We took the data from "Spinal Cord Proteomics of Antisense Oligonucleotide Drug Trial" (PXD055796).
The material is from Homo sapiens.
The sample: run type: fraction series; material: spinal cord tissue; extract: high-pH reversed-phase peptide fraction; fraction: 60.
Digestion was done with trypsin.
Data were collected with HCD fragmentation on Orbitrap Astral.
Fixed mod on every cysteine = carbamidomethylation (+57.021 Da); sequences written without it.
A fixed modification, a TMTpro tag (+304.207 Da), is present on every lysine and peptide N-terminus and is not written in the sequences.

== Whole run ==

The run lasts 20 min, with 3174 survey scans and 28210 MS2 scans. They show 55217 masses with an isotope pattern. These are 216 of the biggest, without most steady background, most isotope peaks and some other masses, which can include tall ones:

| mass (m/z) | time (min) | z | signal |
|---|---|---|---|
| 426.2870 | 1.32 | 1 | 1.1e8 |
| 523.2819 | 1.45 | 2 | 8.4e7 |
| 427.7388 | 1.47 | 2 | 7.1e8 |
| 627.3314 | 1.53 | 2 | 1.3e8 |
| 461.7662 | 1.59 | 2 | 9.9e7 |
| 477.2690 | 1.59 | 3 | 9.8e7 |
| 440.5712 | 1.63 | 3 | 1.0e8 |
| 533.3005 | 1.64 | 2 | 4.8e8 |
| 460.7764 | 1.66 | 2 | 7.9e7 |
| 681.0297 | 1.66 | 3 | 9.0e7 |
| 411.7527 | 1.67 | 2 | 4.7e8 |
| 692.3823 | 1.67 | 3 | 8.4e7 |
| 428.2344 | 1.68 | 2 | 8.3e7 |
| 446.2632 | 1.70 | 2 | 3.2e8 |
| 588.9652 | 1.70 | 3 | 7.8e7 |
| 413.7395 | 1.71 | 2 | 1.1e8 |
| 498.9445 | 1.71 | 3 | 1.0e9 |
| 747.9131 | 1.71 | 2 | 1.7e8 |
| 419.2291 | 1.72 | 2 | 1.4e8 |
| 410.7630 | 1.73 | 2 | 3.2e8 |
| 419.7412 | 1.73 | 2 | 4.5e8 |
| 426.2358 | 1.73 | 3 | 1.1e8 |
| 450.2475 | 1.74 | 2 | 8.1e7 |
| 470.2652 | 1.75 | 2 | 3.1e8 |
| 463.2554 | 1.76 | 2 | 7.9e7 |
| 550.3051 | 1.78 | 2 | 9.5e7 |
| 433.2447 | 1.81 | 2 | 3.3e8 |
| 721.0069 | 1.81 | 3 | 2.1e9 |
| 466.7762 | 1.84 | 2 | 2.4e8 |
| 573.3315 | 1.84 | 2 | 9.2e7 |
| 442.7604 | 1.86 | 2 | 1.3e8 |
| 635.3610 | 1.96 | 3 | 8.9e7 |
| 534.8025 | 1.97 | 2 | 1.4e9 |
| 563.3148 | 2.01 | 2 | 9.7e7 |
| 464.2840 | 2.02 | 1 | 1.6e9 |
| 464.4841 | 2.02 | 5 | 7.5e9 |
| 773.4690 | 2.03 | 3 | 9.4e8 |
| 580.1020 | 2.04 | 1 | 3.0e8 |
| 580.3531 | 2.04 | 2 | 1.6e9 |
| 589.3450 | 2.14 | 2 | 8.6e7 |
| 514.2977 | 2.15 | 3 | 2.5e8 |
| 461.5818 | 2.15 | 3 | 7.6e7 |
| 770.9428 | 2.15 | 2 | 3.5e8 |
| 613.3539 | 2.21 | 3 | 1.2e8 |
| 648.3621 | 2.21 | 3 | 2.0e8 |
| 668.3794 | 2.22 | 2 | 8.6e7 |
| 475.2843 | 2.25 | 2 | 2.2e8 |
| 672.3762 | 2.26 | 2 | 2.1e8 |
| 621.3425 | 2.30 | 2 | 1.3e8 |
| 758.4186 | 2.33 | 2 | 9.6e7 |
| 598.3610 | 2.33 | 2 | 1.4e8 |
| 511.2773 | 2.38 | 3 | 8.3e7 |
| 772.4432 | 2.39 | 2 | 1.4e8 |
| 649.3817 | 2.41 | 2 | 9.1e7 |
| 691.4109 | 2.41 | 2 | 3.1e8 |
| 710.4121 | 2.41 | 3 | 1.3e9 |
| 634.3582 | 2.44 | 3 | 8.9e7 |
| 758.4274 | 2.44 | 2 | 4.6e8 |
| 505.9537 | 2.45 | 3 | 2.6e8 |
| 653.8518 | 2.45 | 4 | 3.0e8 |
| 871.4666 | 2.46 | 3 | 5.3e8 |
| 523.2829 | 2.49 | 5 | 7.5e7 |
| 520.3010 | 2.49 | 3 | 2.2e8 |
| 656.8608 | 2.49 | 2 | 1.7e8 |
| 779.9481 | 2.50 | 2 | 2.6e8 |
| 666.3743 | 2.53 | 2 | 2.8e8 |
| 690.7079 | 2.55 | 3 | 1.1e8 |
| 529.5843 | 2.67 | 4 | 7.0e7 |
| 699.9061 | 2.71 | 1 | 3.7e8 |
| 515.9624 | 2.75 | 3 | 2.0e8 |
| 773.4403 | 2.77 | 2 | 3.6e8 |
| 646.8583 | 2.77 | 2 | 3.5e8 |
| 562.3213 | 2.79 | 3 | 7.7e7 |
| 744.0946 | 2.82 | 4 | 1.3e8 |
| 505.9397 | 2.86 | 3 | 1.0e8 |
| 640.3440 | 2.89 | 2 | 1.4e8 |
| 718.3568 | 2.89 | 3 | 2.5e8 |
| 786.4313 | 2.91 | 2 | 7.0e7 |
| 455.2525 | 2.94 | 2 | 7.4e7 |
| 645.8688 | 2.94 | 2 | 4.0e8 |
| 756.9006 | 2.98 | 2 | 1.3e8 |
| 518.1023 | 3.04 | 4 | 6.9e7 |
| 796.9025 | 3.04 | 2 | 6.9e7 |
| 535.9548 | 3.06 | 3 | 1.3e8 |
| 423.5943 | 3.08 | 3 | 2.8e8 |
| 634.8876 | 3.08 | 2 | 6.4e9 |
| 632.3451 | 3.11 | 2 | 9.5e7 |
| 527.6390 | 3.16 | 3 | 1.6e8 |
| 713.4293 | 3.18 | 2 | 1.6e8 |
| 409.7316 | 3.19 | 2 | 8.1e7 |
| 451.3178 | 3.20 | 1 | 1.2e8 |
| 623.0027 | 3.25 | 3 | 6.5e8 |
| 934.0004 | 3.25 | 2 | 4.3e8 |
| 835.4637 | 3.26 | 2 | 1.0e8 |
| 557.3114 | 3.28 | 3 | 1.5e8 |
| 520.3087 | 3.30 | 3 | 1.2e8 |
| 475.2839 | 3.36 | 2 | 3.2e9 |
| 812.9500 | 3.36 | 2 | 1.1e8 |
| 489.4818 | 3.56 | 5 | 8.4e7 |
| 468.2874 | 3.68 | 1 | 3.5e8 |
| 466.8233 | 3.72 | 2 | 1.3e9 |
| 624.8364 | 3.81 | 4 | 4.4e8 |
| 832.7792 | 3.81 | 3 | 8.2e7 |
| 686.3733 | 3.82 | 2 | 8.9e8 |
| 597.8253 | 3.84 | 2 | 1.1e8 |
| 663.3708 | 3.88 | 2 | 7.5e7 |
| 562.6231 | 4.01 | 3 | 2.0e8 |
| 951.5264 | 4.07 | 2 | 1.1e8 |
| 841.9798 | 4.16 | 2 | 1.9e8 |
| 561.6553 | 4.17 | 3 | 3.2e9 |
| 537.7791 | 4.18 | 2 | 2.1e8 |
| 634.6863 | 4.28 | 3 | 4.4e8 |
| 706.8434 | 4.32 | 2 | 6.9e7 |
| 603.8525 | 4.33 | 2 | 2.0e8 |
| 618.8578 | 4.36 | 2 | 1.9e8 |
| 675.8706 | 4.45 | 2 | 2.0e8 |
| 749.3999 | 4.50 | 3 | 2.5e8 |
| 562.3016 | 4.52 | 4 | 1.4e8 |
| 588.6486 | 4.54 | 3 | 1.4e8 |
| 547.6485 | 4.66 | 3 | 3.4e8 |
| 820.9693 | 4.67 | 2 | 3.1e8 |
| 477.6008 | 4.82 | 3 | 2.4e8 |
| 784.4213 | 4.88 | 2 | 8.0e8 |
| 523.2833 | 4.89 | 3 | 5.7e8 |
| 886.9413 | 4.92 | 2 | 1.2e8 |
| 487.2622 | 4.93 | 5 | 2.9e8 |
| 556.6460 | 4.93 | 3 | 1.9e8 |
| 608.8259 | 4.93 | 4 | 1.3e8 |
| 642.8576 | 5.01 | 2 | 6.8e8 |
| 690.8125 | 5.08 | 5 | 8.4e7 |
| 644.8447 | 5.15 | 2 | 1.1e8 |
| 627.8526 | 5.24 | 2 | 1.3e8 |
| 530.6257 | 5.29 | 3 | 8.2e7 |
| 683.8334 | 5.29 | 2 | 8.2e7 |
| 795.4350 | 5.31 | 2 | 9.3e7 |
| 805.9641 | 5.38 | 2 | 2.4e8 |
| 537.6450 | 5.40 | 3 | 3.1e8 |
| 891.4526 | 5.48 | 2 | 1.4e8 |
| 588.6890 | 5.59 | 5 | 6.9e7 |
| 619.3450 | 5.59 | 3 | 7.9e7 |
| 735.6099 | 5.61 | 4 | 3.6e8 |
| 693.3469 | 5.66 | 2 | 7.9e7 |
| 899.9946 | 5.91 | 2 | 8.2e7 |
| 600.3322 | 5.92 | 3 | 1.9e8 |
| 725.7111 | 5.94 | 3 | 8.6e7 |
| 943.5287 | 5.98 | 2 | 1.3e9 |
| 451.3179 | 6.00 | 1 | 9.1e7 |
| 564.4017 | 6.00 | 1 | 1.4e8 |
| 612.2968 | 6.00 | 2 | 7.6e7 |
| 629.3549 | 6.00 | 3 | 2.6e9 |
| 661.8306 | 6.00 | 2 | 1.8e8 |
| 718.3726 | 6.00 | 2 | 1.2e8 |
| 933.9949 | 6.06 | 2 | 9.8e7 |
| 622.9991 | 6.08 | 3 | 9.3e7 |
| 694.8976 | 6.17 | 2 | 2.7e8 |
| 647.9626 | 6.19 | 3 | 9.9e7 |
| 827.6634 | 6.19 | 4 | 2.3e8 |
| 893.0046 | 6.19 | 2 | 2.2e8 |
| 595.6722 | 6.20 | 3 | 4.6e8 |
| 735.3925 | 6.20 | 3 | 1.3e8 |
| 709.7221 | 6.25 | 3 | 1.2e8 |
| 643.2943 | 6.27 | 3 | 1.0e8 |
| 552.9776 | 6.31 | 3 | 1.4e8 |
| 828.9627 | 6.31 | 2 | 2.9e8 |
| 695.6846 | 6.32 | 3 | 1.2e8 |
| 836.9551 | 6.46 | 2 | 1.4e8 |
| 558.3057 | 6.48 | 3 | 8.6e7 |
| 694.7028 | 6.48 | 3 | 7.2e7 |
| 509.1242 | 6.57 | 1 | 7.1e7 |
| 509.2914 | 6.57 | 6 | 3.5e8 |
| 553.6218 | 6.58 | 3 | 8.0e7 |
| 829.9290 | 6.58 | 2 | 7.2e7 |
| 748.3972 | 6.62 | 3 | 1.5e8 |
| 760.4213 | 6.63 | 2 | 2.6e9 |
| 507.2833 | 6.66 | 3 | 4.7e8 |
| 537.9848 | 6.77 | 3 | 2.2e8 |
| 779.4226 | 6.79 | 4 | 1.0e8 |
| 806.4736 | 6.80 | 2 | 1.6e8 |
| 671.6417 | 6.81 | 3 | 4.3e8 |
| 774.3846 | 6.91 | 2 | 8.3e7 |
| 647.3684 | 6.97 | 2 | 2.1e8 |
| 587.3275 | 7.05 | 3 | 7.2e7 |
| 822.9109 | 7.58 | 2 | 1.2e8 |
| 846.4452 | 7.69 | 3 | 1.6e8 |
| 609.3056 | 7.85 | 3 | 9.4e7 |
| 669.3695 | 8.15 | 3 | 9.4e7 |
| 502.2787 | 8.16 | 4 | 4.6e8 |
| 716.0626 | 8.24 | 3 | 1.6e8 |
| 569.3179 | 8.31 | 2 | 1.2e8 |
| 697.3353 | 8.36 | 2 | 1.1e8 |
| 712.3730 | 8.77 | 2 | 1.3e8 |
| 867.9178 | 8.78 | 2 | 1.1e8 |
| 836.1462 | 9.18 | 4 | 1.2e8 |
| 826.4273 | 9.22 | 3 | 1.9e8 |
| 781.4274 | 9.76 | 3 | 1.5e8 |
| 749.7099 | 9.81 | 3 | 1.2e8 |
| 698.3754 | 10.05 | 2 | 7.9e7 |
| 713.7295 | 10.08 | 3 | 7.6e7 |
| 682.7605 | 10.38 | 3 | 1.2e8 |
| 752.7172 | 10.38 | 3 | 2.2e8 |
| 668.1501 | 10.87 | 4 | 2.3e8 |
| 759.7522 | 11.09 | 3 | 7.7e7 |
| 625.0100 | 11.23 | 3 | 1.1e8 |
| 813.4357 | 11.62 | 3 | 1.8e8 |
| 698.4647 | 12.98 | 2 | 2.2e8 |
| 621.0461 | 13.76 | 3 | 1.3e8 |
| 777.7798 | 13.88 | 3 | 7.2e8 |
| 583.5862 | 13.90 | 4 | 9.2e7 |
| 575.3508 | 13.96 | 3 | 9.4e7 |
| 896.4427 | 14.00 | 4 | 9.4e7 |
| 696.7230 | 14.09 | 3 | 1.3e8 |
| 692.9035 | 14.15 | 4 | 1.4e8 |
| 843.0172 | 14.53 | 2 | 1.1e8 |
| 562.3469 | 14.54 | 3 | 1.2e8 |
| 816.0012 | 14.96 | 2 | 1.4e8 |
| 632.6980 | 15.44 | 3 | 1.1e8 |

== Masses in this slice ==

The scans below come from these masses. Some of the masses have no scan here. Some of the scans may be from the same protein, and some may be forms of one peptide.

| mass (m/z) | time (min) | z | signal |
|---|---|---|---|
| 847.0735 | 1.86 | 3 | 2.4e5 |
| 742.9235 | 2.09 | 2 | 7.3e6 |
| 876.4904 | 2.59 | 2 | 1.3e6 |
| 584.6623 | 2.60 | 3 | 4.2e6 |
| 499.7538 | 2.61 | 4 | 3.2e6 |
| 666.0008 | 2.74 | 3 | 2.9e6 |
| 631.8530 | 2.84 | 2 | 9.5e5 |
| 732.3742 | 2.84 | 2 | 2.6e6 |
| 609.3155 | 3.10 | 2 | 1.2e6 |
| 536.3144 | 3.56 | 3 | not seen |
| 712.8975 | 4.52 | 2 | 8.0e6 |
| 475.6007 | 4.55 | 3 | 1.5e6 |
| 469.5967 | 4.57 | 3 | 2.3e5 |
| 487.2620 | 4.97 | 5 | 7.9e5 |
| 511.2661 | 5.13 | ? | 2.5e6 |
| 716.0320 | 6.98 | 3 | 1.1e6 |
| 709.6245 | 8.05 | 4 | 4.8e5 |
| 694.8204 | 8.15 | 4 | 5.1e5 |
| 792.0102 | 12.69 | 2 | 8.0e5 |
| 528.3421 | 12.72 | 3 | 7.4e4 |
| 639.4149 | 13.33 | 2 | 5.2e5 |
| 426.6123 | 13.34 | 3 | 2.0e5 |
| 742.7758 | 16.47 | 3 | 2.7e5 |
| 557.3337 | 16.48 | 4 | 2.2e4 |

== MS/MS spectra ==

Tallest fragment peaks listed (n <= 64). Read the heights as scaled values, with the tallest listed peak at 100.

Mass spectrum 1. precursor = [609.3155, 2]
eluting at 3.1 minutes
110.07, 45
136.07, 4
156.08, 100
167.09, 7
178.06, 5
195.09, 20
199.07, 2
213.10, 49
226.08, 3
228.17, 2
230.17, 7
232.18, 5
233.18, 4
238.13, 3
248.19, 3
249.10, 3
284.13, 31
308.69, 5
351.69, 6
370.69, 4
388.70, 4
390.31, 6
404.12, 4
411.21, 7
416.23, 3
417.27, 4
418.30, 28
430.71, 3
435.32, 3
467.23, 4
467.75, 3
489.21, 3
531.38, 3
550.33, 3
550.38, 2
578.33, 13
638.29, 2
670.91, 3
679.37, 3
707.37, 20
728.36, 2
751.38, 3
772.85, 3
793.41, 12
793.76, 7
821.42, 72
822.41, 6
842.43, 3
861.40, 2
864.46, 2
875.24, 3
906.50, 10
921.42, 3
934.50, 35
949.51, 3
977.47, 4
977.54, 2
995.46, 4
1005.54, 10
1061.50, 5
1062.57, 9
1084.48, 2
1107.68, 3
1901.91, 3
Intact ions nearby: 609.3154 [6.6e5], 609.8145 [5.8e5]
Ions assigned: 156.08 (y(1) +H); 213.10 (y(2) +G); 284.13 (y(3) +A); 418.30 (b(1) +L); 578.33 (b(2) +C); 707.37 (b(3) +E); 821.42 (b(4) +N); 934.50 (b(5) +I); 1005.54 (b(6) +A); 1062.57 (b(7) +G); 195.09 (y(2)-H2O); 390.31 (a(1)); 550.33 (a(2)); 679.37 (a(3)); 906.50 (a(5)); 977.54 (a(6)); 404.12 (int CEN); 110.07 (H immonium)
What it could be:
#1 LCENIAGH - 0.99

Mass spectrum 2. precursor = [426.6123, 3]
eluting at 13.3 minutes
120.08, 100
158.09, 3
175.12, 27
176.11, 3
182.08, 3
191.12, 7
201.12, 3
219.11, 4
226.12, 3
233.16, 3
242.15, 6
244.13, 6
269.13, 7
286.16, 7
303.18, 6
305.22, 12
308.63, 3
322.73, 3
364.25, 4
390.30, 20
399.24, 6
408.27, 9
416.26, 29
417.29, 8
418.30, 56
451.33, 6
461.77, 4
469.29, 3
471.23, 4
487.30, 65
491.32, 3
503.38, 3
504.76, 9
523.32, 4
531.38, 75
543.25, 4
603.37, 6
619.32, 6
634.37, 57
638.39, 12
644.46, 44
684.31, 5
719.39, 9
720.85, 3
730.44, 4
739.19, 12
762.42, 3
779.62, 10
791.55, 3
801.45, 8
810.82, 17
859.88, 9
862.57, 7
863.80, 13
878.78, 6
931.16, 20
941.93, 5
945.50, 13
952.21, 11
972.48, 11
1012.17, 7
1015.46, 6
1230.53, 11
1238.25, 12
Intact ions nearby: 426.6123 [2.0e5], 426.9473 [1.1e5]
Ions assigned: 175.12 (y(1) +R); 303.18 (y(2) +Q); 416.26 (y(3) +I); 487.30 (y(4) +A); 634.37 (y(5) +F); 418.30 (b(1) +L); 531.38 (b(2) +L); 644.46 (b(3) +L); 791.55 (b(4) +F); 862.57 (b(5) +A); 158.09 (y(1)-NH3); 399.24 (y(3)-NH3); 469.29 (y(4)-H2O); 390.30 (a(1)); 503.38 (a(2)); 191.12 (int FA-CO); 219.11 (int FA); 242.15 (int IQ); 120.08 (F immonium)
What it could be:
#1 LLLFAIQR - 0.99

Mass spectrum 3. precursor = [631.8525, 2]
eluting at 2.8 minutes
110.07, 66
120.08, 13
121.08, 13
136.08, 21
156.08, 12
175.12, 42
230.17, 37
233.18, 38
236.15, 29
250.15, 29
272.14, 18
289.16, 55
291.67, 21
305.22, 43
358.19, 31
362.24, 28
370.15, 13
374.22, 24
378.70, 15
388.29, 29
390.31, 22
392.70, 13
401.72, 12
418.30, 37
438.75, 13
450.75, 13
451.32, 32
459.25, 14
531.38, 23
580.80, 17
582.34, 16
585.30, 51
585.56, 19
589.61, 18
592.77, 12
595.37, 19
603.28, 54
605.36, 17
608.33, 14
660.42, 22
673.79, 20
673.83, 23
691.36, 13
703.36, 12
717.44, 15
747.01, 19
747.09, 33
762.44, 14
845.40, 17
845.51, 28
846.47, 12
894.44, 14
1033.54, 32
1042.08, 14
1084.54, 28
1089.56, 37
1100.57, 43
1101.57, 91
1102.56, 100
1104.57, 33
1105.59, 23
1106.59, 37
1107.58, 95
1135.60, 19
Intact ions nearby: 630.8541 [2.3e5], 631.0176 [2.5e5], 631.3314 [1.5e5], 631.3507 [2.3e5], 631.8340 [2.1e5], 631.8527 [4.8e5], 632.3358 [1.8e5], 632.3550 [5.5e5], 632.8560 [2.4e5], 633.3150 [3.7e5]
Ions assigned: none
What it could be: no reliable match

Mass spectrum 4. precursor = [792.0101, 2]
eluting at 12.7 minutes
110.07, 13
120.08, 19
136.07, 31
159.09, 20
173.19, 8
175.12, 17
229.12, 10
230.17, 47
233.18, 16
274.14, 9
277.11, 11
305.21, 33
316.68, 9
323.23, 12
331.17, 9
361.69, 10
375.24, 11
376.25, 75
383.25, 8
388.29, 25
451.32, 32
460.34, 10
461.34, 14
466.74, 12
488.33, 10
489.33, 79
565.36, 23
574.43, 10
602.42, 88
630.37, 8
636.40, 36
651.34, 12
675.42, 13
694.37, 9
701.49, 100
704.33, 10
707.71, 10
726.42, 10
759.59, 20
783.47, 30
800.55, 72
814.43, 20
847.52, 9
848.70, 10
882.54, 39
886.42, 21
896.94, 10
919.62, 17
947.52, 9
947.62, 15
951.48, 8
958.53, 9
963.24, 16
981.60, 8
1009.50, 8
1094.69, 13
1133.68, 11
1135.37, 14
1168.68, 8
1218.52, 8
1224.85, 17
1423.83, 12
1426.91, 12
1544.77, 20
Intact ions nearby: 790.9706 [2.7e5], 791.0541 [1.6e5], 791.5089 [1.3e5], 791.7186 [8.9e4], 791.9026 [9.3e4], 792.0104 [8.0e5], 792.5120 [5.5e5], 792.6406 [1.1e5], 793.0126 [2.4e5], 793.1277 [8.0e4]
Ions assigned: 451.32 (y(1) +K); 565.36 (y(2) +N); 636.40 (y(3) +A); 783.47 (y(4) +F); 882.54 (y(5) +V); 981.60 (y(6) +V); 1094.69 (y(7) +L); 376.25 (b(1) +A); 489.33 (b(2) +I); 602.42 (b(3) +L); 701.49 (b(4) +V); 800.55 (b(5) +V); 947.62 (b(6) +F); 461.34 (a(2)); 574.43 (a(3)); 120.08 (F immonium); 305.21 (whole tag)
What it could be:
#1 AILVVFANK - 0.99

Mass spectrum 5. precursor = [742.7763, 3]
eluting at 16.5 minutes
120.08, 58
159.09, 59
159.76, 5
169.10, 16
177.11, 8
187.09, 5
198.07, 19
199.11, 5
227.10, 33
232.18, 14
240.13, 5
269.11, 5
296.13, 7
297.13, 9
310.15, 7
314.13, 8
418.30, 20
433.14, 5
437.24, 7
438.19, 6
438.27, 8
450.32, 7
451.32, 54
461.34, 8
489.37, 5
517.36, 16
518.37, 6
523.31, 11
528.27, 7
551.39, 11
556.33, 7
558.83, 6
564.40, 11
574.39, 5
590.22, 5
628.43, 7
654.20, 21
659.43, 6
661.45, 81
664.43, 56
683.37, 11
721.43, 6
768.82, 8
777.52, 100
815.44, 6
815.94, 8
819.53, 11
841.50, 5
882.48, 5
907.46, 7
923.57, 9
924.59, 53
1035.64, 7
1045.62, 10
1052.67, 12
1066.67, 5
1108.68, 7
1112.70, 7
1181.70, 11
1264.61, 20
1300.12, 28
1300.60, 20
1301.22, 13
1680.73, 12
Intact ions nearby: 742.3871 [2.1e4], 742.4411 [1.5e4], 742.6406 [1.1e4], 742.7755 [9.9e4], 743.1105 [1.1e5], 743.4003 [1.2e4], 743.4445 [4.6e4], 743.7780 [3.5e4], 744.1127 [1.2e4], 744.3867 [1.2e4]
Ions assigned: 451.32 (y(1) +K); 564.40 (y(2) +L); 661.45 (y(3) +P); 1045.62 (y(7)); 523.31 (y(7)++); 558.83 (y(8)++ +A); 418.30 (b(1) +L); 517.36 (b(2) +V); 664.43 (b(3) +F); 777.52 (b(4) +I); 924.59 (b(5) +F); 1181.70 (b(7) +WA); 489.37 (a(2)); 169.10 (int AP); 199.11 (int PE-CO); 227.10 (int PE); 314.13 (int PES); 120.08 (F immonium); 159.09 (W immonium)
What it could be:
#1 LVFIFWAPESAPLK - 0.99

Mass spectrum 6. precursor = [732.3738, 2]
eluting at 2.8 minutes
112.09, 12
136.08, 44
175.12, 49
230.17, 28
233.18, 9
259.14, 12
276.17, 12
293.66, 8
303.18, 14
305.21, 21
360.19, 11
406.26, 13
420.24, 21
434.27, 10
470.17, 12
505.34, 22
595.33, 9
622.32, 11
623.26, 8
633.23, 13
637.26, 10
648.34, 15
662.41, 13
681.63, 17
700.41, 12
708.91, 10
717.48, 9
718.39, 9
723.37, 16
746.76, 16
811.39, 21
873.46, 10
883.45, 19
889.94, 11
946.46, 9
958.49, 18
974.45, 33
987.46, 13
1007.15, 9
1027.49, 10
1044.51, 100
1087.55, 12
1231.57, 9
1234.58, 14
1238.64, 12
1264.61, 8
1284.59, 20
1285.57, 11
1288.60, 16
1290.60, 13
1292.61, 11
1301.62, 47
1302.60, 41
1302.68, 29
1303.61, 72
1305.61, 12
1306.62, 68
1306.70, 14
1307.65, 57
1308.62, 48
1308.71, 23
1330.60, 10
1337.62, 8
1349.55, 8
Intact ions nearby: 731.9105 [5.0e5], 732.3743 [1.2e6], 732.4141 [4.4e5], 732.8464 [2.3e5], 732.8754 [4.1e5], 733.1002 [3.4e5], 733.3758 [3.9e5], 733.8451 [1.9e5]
Ions assigned: 175.12 (y(1) +R); 276.17 (y(2) +T); 1044.51 (y(9)); 420.24 (b(1) +D); 811.39 (b(5)); 974.45 (b(6) +Y); 1087.55 (b(7) +I); 259.14 (y(2)-NH3); 360.19 (y(3)-NH3); 1027.49 (y(9)-NH3); 946.46 (a(6)); 723.37 (parent-H2O++); 112.09 (R-NH3 immonium); 136.08 (Y immonium); 305.21 (whole tag)
What it could be:
#1 DNGGYYITTR - 0.99

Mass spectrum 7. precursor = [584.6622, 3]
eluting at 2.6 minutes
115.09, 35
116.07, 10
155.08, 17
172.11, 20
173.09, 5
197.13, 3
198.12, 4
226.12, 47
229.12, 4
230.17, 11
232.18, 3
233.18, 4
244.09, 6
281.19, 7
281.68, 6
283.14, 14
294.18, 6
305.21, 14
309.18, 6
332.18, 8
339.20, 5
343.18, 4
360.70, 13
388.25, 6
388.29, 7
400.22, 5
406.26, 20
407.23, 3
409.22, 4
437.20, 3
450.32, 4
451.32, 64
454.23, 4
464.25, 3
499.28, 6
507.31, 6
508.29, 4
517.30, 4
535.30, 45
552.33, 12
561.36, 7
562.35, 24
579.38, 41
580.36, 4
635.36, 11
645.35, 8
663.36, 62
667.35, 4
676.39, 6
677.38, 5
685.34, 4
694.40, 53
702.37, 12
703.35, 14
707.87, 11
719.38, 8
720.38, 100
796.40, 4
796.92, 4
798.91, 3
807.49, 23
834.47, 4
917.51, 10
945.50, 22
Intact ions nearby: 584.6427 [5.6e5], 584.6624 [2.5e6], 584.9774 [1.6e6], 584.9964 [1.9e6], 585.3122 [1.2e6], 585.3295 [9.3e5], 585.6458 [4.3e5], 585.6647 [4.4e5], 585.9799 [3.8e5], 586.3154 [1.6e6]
Ions assigned: 451.32 (y(1) +K); 579.38 (y(2) +Q); 694.40 (y(3) +D); 807.49 (y(4) +I); 406.26 (b(1) +T); 535.30 (b(2) +E); 663.36 (b(3) +Q); 720.38 (b(4) +G); 945.50 (b(6) +PQ); 561.36 (y(2)-H2O); 562.35 (y(2)-NH3); 281.68 (y(2)-NH3++); 676.39 (y(3)-H2O); 677.38 (y(3)-NH3); 508.29 (y(6)-NH3++); 517.30 (b(2)-H2O); 645.35 (b(3)-H2O); 702.37 (b(4)-H2O); 703.35 (b(4)-NH3); 507.31 (a(2)); 635.36 (a(3)); 155.08 (int GP); 198.12 (int PQ-CO); 226.12 (int PQ); 229.12 (int ID); 244.09 (int DQ); 283.14 (int QGP); 339.20 (int PQI); 454.23 (int PQID); 305.21 (whole tag)
What it could be:
#1 TEQGPQIDQK - 0.99

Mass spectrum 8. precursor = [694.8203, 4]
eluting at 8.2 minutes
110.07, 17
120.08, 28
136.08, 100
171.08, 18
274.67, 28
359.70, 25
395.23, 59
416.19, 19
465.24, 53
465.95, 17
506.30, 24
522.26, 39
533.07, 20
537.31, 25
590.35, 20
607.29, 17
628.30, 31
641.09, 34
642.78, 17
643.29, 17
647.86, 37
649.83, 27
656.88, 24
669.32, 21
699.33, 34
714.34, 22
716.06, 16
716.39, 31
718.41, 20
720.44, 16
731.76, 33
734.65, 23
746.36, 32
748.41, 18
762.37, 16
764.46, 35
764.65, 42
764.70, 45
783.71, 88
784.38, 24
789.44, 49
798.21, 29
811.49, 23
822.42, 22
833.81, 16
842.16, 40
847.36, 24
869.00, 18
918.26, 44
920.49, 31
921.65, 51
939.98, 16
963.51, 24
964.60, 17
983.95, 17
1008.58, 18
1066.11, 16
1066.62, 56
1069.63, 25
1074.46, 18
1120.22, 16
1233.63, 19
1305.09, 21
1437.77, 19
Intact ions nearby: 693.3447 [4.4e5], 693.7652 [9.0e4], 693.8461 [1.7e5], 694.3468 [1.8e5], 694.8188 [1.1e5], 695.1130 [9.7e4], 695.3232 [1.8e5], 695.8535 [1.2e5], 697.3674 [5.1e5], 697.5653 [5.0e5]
Ions assigned: 642.78 (y(10)++); 699.33 (y(11)++ +I); 784.38 (y(13)++ +AV); 465.24 (b(1) +C); 628.30 (b(2) +Y); 983.95 (y(17)-H2O++); 136.08 (Y immonium)
What it could be:
#1 CYYSNTDAVIYVVDSCDRDR at M+1 - 0.55

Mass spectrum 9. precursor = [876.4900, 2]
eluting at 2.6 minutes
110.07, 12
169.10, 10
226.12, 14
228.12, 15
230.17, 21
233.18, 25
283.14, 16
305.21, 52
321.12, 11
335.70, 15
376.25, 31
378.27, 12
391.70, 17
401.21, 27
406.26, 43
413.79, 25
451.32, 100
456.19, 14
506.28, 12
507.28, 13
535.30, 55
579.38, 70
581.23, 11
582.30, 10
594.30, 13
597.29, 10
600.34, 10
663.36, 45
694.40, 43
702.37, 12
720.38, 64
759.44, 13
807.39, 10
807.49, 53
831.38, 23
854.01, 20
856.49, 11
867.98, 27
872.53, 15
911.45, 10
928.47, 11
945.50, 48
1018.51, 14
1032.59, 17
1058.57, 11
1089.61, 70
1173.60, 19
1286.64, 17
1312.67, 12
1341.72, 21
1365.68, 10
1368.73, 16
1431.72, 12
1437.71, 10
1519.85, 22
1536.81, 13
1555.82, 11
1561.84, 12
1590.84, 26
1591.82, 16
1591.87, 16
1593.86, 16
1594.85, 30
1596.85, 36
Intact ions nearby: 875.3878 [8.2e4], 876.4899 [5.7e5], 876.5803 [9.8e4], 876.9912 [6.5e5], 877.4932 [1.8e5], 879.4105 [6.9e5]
The same neutral mass as scan 7, at another charge and at about the same time. Shared peaks include scan 7's b(2), b(3), b(4), b(6), y(1), y(2), y(3) and y(4).
Ions assigned: 451.32 (y(1) +K); 579.38 (y(2) +Q); 694.40 (y(3) +D); 807.49 (y(4) +I); 1032.59 (y(6) +PQ); 1089.61 (y(7) +G); 406.26 (b(1) +T); 535.30 (b(2) +E); 663.36 (b(3) +Q); 720.38 (b(4) +G); 945.50 (b(6) +PQ); 1058.57 (b(7) +I); 1173.60 (b(8) +D); 600.34 (y(8)-H2O++); 702.37 (b(4)-H2O); 928.47 (b(6)-NH3); 378.27 (a(1)); 867.98 (parent-NH3++); 226.12 (int PQ); 283.14 (int QGP); 305.21 (whole tag)
What it could be:
#1 TEQGPQIDQK - 0.99

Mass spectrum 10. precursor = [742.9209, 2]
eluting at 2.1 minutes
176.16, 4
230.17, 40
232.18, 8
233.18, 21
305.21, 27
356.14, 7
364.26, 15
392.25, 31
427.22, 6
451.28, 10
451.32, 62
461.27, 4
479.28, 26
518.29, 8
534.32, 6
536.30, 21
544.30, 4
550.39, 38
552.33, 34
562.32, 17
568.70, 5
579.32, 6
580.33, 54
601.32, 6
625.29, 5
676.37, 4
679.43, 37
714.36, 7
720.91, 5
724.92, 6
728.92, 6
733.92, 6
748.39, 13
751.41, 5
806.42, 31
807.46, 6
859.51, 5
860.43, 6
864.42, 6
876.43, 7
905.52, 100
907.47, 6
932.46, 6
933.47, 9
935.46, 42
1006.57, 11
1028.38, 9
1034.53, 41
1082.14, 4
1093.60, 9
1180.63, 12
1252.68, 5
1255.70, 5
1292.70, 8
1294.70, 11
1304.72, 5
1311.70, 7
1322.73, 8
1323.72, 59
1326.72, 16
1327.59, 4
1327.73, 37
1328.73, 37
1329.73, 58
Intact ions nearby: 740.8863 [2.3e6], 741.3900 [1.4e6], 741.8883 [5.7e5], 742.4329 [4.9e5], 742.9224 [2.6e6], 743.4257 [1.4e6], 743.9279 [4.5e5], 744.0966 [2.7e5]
Ions assigned: 451.32 (y(1) +K); 550.39 (y(2) +V); 679.43 (y(3) +E); 905.52 (y(5) +PE); 1006.57 (y(6) +T); 1093.60 (y(7) +S); 392.25 (b(1) +S); 479.28 (b(2) +S); 580.33 (b(3) +T); 806.42 (b(5) +PE); 935.46 (b(6) +E); 1034.53 (b(7) +V); 461.27 (b(2)-H2O); 562.32 (b(3)-H2O); 364.26 (a(1)); 451.28 (a(2)); 552.33 (a(3)); 733.92 (parent-H2O++); 356.14 (int PEE); 305.21 (whole tag)
What it could be:
#1 SSTPEEVK - 0.98

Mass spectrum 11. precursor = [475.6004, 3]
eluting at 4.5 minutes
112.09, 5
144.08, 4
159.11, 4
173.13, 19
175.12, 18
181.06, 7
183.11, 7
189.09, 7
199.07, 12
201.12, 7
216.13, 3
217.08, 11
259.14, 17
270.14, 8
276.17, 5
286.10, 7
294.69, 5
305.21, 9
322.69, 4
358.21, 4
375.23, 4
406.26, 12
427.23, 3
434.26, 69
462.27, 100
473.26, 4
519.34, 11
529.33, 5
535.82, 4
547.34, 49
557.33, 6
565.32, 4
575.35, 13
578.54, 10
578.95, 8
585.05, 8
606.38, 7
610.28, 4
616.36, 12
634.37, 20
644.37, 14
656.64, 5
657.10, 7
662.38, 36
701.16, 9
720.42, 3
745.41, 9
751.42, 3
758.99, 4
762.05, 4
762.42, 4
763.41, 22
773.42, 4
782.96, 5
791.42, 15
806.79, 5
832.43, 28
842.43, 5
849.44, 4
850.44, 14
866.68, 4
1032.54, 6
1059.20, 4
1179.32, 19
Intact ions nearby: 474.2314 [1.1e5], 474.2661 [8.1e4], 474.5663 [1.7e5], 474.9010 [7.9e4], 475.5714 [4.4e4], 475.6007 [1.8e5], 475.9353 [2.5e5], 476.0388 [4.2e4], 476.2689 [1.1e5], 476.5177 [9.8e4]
Ions assigned: 175.12 (y(1) +R); 276.17 (y(2) +T); 375.23 (y(3) +V); 462.27 (y(4) +S); 575.35 (y(5) +L); 662.38 (y(6) +S); 791.42 (y(7) +E); 434.26 (b(1) +E); 547.34 (b(2) +I); 634.37 (b(3) +S); 763.41 (b(4) +E); 850.44 (b(5) +S); 259.14 (y(2)-NH3); 358.21 (y(3)-NH3); 557.33 (y(5)-H2O); 644.37 (y(6)-H2O); 322.69 (y(6)-H2O++); 529.33 (b(2)-H2O); 616.36 (b(3)-H2O); 745.41 (b(4)-H2O); 832.43 (b(5)-H2O); 1032.54 (b(7)-H2O); 406.26 (a(1)); 519.34 (a(2)); 606.38 (a(3)); 173.13 (int IS-CO); 183.11 (int IS-H2O); 189.09 (int SE-CO); 199.07 (int SE-H2O); 201.12 (int IS); 217.08 (int SE); 112.09 (R-NH3 immonium); 305.21 (whole tag)
What it could be:
#1 EISESLSVTR - 0.99

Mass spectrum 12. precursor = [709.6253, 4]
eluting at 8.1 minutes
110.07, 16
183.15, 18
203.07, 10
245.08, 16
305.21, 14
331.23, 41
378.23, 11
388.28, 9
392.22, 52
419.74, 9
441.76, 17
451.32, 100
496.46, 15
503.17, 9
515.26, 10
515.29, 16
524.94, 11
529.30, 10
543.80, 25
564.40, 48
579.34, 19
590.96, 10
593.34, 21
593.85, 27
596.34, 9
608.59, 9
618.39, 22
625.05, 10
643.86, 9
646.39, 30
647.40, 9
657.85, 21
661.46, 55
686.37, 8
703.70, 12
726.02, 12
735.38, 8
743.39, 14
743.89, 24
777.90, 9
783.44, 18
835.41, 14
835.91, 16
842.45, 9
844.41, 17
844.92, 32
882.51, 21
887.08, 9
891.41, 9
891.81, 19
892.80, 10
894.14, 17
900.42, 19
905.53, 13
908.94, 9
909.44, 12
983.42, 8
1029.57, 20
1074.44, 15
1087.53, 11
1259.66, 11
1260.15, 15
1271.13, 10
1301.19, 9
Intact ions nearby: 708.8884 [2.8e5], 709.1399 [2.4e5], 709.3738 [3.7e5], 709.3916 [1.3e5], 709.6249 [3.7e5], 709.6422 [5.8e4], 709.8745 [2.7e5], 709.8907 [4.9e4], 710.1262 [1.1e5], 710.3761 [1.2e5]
Ions assigned: 451.32 (y(1) +K); 564.40 (y(2) +I); 661.46 (y(3) +P); 331.23 (y(3)++); 905.53 (y(5) +DE); 646.39 (b(3) +QNV); 783.44 (b(4) +H); 392.22 (b(4)++); 882.51 (b(5) +V); 441.76 (b(5)++); 1029.57 (b(6) +F); 515.29 (b(6)++); 543.80 (b(7)++ +G); 593.34 (b(8)++ +V); 657.85 (b(9)++ +E); 686.37 (b(10)++ +G); 743.39 (b(11)++ +N); 844.41 (b(13)++ +SD); 908.94 (b(14)++ +E); 1087.53 (b(17)++ +LDE); 529.30 (b(2)-H2O); 777.90 (b(12)-H2O++); 835.41 (b(13)-H2O++); 835.91 (b(13)-NH3++); 900.42 (b(14)-NH3++); 618.39 (a(3)); 245.08 (int DE); 110.07 (H immonium); 305.21 (whole tag); 743.89 (b(11)++ isotope); 844.92 (b(13)++ isotope); 909.44 (b(14)++ isotope)
What it could be:
#1 QNVHVFGVEGNSDELDEPIK at M+1 - 0.99

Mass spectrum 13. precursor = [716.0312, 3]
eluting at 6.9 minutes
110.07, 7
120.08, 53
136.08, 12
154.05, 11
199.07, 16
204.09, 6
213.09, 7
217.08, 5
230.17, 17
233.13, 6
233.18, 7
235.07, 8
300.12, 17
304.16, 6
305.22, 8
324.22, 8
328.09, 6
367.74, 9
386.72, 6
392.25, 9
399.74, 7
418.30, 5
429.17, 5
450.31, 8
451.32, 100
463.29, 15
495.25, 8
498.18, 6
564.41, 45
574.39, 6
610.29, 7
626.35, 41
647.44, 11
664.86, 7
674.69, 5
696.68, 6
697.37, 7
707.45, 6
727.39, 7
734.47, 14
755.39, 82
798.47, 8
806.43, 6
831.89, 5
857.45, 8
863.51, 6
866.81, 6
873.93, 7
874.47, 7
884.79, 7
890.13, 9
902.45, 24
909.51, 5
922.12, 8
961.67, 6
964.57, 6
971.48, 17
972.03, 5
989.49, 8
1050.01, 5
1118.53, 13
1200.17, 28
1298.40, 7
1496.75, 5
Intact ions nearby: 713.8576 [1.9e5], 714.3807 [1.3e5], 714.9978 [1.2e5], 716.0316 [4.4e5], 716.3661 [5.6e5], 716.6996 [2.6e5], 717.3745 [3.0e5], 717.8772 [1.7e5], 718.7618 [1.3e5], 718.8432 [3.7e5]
Ions assigned: 451.32 (y(1) +K); 564.41 (y(2) +L); 798.47 (y(4) +SM[Oxidation]); 399.74 (y(4)++); 392.25 (b(1) +S); 463.29 (b(2) +A); 626.35 (b(3) +Y); 755.39 (b(4) +E); 902.45 (b(5) +F); 989.49 (b(6) +S); 1118.53 (b(7) +E); 647.44 (y(3)-CH4SO); 734.47 (y(4)-CH4SO); 367.74 (y(4)-CH4SO++); 863.51 (y(5)-CH4SO); 909.51 (y(5)-H2O); 971.48 (b(6)-H2O); 727.39 (a(4)); 199.07 (int SE-H2O); 217.08 (int SE); 235.07 (int SM[Oxidation]); 120.08 (F immonium); 136.08 (Y immonium); 305.22 (whole tag)
What it could be:
#1 SAYEFSETESM[Oxidation]LK - 0.99

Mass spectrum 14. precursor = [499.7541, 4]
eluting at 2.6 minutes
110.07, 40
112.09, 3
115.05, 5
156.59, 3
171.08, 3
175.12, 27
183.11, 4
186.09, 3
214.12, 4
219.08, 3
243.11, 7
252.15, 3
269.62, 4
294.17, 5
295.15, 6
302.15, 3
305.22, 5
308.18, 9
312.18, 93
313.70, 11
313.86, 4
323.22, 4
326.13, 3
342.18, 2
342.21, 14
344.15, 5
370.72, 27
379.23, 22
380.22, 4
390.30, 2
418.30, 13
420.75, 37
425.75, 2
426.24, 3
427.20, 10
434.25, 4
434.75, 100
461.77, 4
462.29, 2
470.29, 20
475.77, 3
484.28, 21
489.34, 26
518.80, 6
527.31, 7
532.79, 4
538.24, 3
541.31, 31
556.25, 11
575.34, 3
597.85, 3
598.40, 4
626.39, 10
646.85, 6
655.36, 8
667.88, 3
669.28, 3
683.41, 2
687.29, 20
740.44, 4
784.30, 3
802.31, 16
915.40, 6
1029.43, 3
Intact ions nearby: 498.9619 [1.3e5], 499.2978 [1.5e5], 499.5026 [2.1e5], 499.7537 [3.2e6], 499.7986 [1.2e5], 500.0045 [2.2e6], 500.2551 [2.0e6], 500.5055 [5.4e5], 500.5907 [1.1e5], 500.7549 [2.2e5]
Ions assigned: 175.12 (y(1) +R); 312.18 (y(2) +H); 156.59 (y(2)++); 427.20 (y(3) +D); 556.25 (y(4) +E); 186.09 (y(4)+++); 687.29 (y(5) +M); 344.15 (y(5)++); 802.31 (y(6) +D); 915.40 (y(7) +L); 1029.43 (y(8) +N); 418.30 (b(1) +L); 489.34 (b(2) +A); 626.39 (b(3) +H); 313.70 (b(3)++); 683.41 (b(4) +G); 342.21 (b(4)++); 740.44 (b(5) +G); 370.72 (b(5)++); 434.75 (b(6)++ +Q); 484.28 (b(7)++ +V); 541.31 (b(8)++ +N); 597.85 (b(9)++ +L); 655.36 (b(10)++ +D); 294.17 (y(2)-H2O); 295.15 (y(2)-NH3); 538.24 (y(4)-H2O); 269.62 (y(4)-H2O++); 669.28 (y(5)-H2O); 784.30 (y(6)-H2O); 425.75 (b(6)-H2O++); 426.24 (b(6)-NH3++); 475.77 (b(7)-NH3++); 532.79 (b(8)-NH3++); 646.85 (b(10)-NH3++); 390.30 (a(1)); 598.40 (a(3)); 115.05 (int GG); 214.12 (int VN); 243.11 (int GGQ); 342.18 (int QVN); 110.07 (H immonium); 112.09 (R-NH3 immonium); 305.22 (whole tag)
What it could be:
#1 LAHGGQVNLDMEDHR - 0.99

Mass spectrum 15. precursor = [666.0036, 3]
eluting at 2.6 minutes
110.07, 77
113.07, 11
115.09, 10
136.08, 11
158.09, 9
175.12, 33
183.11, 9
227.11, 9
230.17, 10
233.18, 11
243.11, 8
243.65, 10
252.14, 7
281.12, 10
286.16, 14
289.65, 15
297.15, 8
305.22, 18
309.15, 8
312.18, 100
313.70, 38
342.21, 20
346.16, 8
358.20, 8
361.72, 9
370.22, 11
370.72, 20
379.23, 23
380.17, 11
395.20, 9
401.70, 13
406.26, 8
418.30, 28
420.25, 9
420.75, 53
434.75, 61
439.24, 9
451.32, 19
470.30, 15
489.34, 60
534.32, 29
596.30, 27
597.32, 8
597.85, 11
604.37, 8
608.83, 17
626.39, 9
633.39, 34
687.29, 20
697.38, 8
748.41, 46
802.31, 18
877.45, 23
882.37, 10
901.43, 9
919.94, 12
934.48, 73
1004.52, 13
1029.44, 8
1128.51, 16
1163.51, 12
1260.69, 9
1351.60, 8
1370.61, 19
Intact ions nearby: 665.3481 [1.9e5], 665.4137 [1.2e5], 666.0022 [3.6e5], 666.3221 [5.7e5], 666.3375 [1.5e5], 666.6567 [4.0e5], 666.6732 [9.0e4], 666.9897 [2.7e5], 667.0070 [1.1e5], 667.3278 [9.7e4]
The same neutral mass as scan 14, at another charge and at about the same time. The peaks in common include that scan's b(5)++, b(6)++, b(9)++, y(1), y(2), y(5), y(6) and y(8).
Ions assigned: 175.12 (y(1) +R); 312.18 (y(2) +H); 687.29 (y(5) +MED); 802.31 (y(6) +D); 1029.44 (y(8) +NL); 1128.51 (y(9) +V); 1370.61 (y(12) +GGQ); 418.30 (b(1) +L); 489.34 (b(2) +A); 626.39 (b(3) +H); 313.70 (b(3)++); 342.21 (b(4)++ +G); 370.72 (b(5)++ +G); 434.75 (b(6)++ +Q); 597.85 (b(9)++ +VNL); 158.09 (y(1)-NH3); 361.72 (b(5)-H2O++); 243.11 (int GGQ); 110.07 (H immonium); 305.22 (whole tag)
What it could be:
#1 LAHGGQVNLDMEDHR - 0.99

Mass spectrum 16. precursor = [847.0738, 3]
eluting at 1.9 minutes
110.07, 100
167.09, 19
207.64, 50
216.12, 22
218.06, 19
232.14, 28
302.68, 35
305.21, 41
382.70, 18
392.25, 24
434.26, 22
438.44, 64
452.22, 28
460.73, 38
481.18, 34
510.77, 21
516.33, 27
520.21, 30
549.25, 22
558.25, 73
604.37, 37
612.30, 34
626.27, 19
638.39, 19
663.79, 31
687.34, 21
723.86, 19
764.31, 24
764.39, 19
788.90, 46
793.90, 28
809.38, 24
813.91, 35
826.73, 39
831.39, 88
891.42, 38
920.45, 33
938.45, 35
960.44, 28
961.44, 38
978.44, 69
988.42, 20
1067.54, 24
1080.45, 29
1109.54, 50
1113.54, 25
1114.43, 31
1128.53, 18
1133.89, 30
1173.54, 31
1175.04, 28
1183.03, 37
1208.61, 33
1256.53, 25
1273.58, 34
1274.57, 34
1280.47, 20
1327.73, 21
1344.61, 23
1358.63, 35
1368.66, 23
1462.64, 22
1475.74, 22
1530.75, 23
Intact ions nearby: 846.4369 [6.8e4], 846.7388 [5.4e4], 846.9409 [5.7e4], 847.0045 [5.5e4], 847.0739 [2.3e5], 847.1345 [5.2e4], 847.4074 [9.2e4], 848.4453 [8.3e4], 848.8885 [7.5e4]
Ions assigned: 232.14 (y(2) +GR); 891.42 (y(9)); 978.44 (y(10) +S); 558.25 (y(11)++ +H); 1273.58 (y(13) +TG); 1344.61 (y(14) +A); 434.26 (b(1) +E); 604.37 (b(3) +LG); 764.39 (b(4) +C); 938.45 (b(6) +SS); 960.44 (y(10)-H2O); 549.25 (y(11)-H2O++); 1256.53 (y(13)-NH3); 663.79 (y(14)-H2O++); 920.45 (b(6)-H2O); 1173.54 (b(21)-NH3++); 110.07 (H immonium); 305.21 (whole tag)
What it could be:
#1 ELGCSSVRATGHSGGGCISQGR at M+2 - 0.85

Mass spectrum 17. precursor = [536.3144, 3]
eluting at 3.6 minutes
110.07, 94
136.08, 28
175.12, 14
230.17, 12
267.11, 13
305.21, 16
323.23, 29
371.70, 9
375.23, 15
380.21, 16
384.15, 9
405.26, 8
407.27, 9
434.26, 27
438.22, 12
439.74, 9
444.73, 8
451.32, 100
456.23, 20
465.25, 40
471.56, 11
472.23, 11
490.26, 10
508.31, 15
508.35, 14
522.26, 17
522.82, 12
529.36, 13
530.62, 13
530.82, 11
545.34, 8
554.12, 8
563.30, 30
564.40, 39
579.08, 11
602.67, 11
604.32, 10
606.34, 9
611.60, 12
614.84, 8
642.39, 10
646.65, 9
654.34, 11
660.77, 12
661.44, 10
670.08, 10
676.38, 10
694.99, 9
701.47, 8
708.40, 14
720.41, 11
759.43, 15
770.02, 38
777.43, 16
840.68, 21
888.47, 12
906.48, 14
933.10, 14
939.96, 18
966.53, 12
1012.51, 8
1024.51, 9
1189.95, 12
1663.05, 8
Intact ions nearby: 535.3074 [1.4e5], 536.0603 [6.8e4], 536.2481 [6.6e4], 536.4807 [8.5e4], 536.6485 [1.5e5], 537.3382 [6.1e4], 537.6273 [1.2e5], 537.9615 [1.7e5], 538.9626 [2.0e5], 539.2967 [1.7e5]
Ions assigned: 451.32 (y(1) +K); 564.40 (y(2) +I); 701.47 (y(3) +H); 522.82 (y(6)++ +LTE); 434.26 (b(1) +E); 563.30 (b(2) +E); 676.38 (b(3) +L); 777.43 (b(4) +T); 906.48 (b(5) +E); 522.26 (b(6)++ +H); 759.43 (b(4)-H2O); 888.47 (b(5)-H2O); 110.07 (H immonium); 305.21 (whole tag)
What it could be:
#1 EELTEHIK - 0.99

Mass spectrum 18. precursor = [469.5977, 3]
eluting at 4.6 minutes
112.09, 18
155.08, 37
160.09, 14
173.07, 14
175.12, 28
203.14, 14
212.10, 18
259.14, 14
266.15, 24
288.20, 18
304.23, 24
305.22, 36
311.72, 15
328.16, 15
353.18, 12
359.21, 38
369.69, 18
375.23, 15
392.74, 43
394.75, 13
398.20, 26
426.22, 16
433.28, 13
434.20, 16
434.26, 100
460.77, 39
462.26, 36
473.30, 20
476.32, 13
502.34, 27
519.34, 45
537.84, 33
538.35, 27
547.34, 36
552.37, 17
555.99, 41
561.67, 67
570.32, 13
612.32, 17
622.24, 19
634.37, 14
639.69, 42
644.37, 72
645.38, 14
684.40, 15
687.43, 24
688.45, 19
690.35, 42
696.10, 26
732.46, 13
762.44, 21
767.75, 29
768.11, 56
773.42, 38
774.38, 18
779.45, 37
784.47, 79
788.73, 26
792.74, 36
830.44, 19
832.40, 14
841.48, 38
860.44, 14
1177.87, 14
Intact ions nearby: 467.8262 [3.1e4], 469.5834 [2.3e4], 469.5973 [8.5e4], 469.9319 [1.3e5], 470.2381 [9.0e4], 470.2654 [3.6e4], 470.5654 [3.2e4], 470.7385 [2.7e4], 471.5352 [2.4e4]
Against scan 11, this peptide measures about 18.01 Da lighter. The peaks in common include that scan's b(1), b(2), b(3), y(1), y(3) and y(4). Moved by the same mass: scan 11's y(6) to 644.37, y(7) to 773.42.
Ions assigned: 175.12 (y(1) +R); 375.23 (y(3) +VT); 462.26 (y(4) +S); 644.37 (y(6) +S[Dehydrated]L); 773.42 (y(7) +E); 860.44 (y(8) +S); 434.26 (b(1) +E); 547.34 (b(2) +I); 634.37 (b(3) +S); 259.14 (y(2)-NH3); 519.34 (a(2)); 112.09 (R-NH3 immonium)
What it could be:
#1 EISES[Dehydrated]LSVTR - 0.85

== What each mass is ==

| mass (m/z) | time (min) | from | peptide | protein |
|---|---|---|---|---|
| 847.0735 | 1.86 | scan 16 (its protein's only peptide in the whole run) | ELGCSSVRATGHSGGGCISQGR at M+2 | FN3KRP (rests on one peptide) |
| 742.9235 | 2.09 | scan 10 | SSTPEEVK | CFL1 |
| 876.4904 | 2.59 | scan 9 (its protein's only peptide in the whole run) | TEQGPQIDQK | ALDH1A3 (rests on one peptide) |
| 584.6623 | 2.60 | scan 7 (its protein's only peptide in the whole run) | TEQGPQIDQK | ALDH1A3 (rests on one peptide) |
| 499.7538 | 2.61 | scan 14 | LAHGGQVNLDMEDHR | NSFL1C |
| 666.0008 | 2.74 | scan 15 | LAHGGQVNLDMEDHR | NSFL1C |
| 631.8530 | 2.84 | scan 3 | unlabelled | - |
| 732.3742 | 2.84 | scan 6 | DNGGYYITTR | YES1 (or a close relative) |
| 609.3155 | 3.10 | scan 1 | LCENIAGH | CAT |
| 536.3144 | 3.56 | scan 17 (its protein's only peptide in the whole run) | EELTEHIK | CTAGE15 (or a close relative) (rests on one peptide) |
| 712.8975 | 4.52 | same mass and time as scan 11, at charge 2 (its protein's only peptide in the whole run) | EISESLSVTR | COL28A1 (rests on one peptide) |
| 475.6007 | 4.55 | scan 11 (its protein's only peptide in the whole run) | EISESLSVTR | COL28A1 (rests on one peptide) |
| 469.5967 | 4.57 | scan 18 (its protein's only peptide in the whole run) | EISES[Dehydrated]LSVTR | COL28A1 (rests on one peptide) |
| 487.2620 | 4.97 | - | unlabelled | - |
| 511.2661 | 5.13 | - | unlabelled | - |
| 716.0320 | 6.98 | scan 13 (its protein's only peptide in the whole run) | SAYEFSETESM[Oxidation]LK | LTA4H (rests on one peptide) |
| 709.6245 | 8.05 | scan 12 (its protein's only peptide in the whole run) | QNVHVFGVEGNSDELDEPIK at M+1 | THNSL2 (rests on one peptide) |
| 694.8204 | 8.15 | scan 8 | CYYSNTDAVIYVVDSCDRDR at M+1 (uncertain) | ARL1, if the peptide is right |
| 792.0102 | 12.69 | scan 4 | AILVVFANK | ARL1 |
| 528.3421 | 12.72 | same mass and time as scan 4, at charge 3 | AILVVFANK | ARL1 |
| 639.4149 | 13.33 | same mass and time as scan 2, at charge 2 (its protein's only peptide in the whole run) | LLLFAIQR | VPS53 (rests on one peptide) |
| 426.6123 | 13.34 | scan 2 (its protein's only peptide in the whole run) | LLLFAIQR | VPS53 (rests on one peptide) |
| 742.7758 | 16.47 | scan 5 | LVFIFWAPESAPLK | CFL1 (or a close relative) |
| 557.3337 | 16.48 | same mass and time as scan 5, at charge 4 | LVFIFWAPESAPLK | CFL1 (or a close relative) |

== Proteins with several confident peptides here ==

- Scans 5 and 10: 2 peptides of Cofilin-1 (CFL1, P23528). These scans cover residues 23-30 and 99-112 of its 166 residues. 1 of the peptides could also come from a close relative.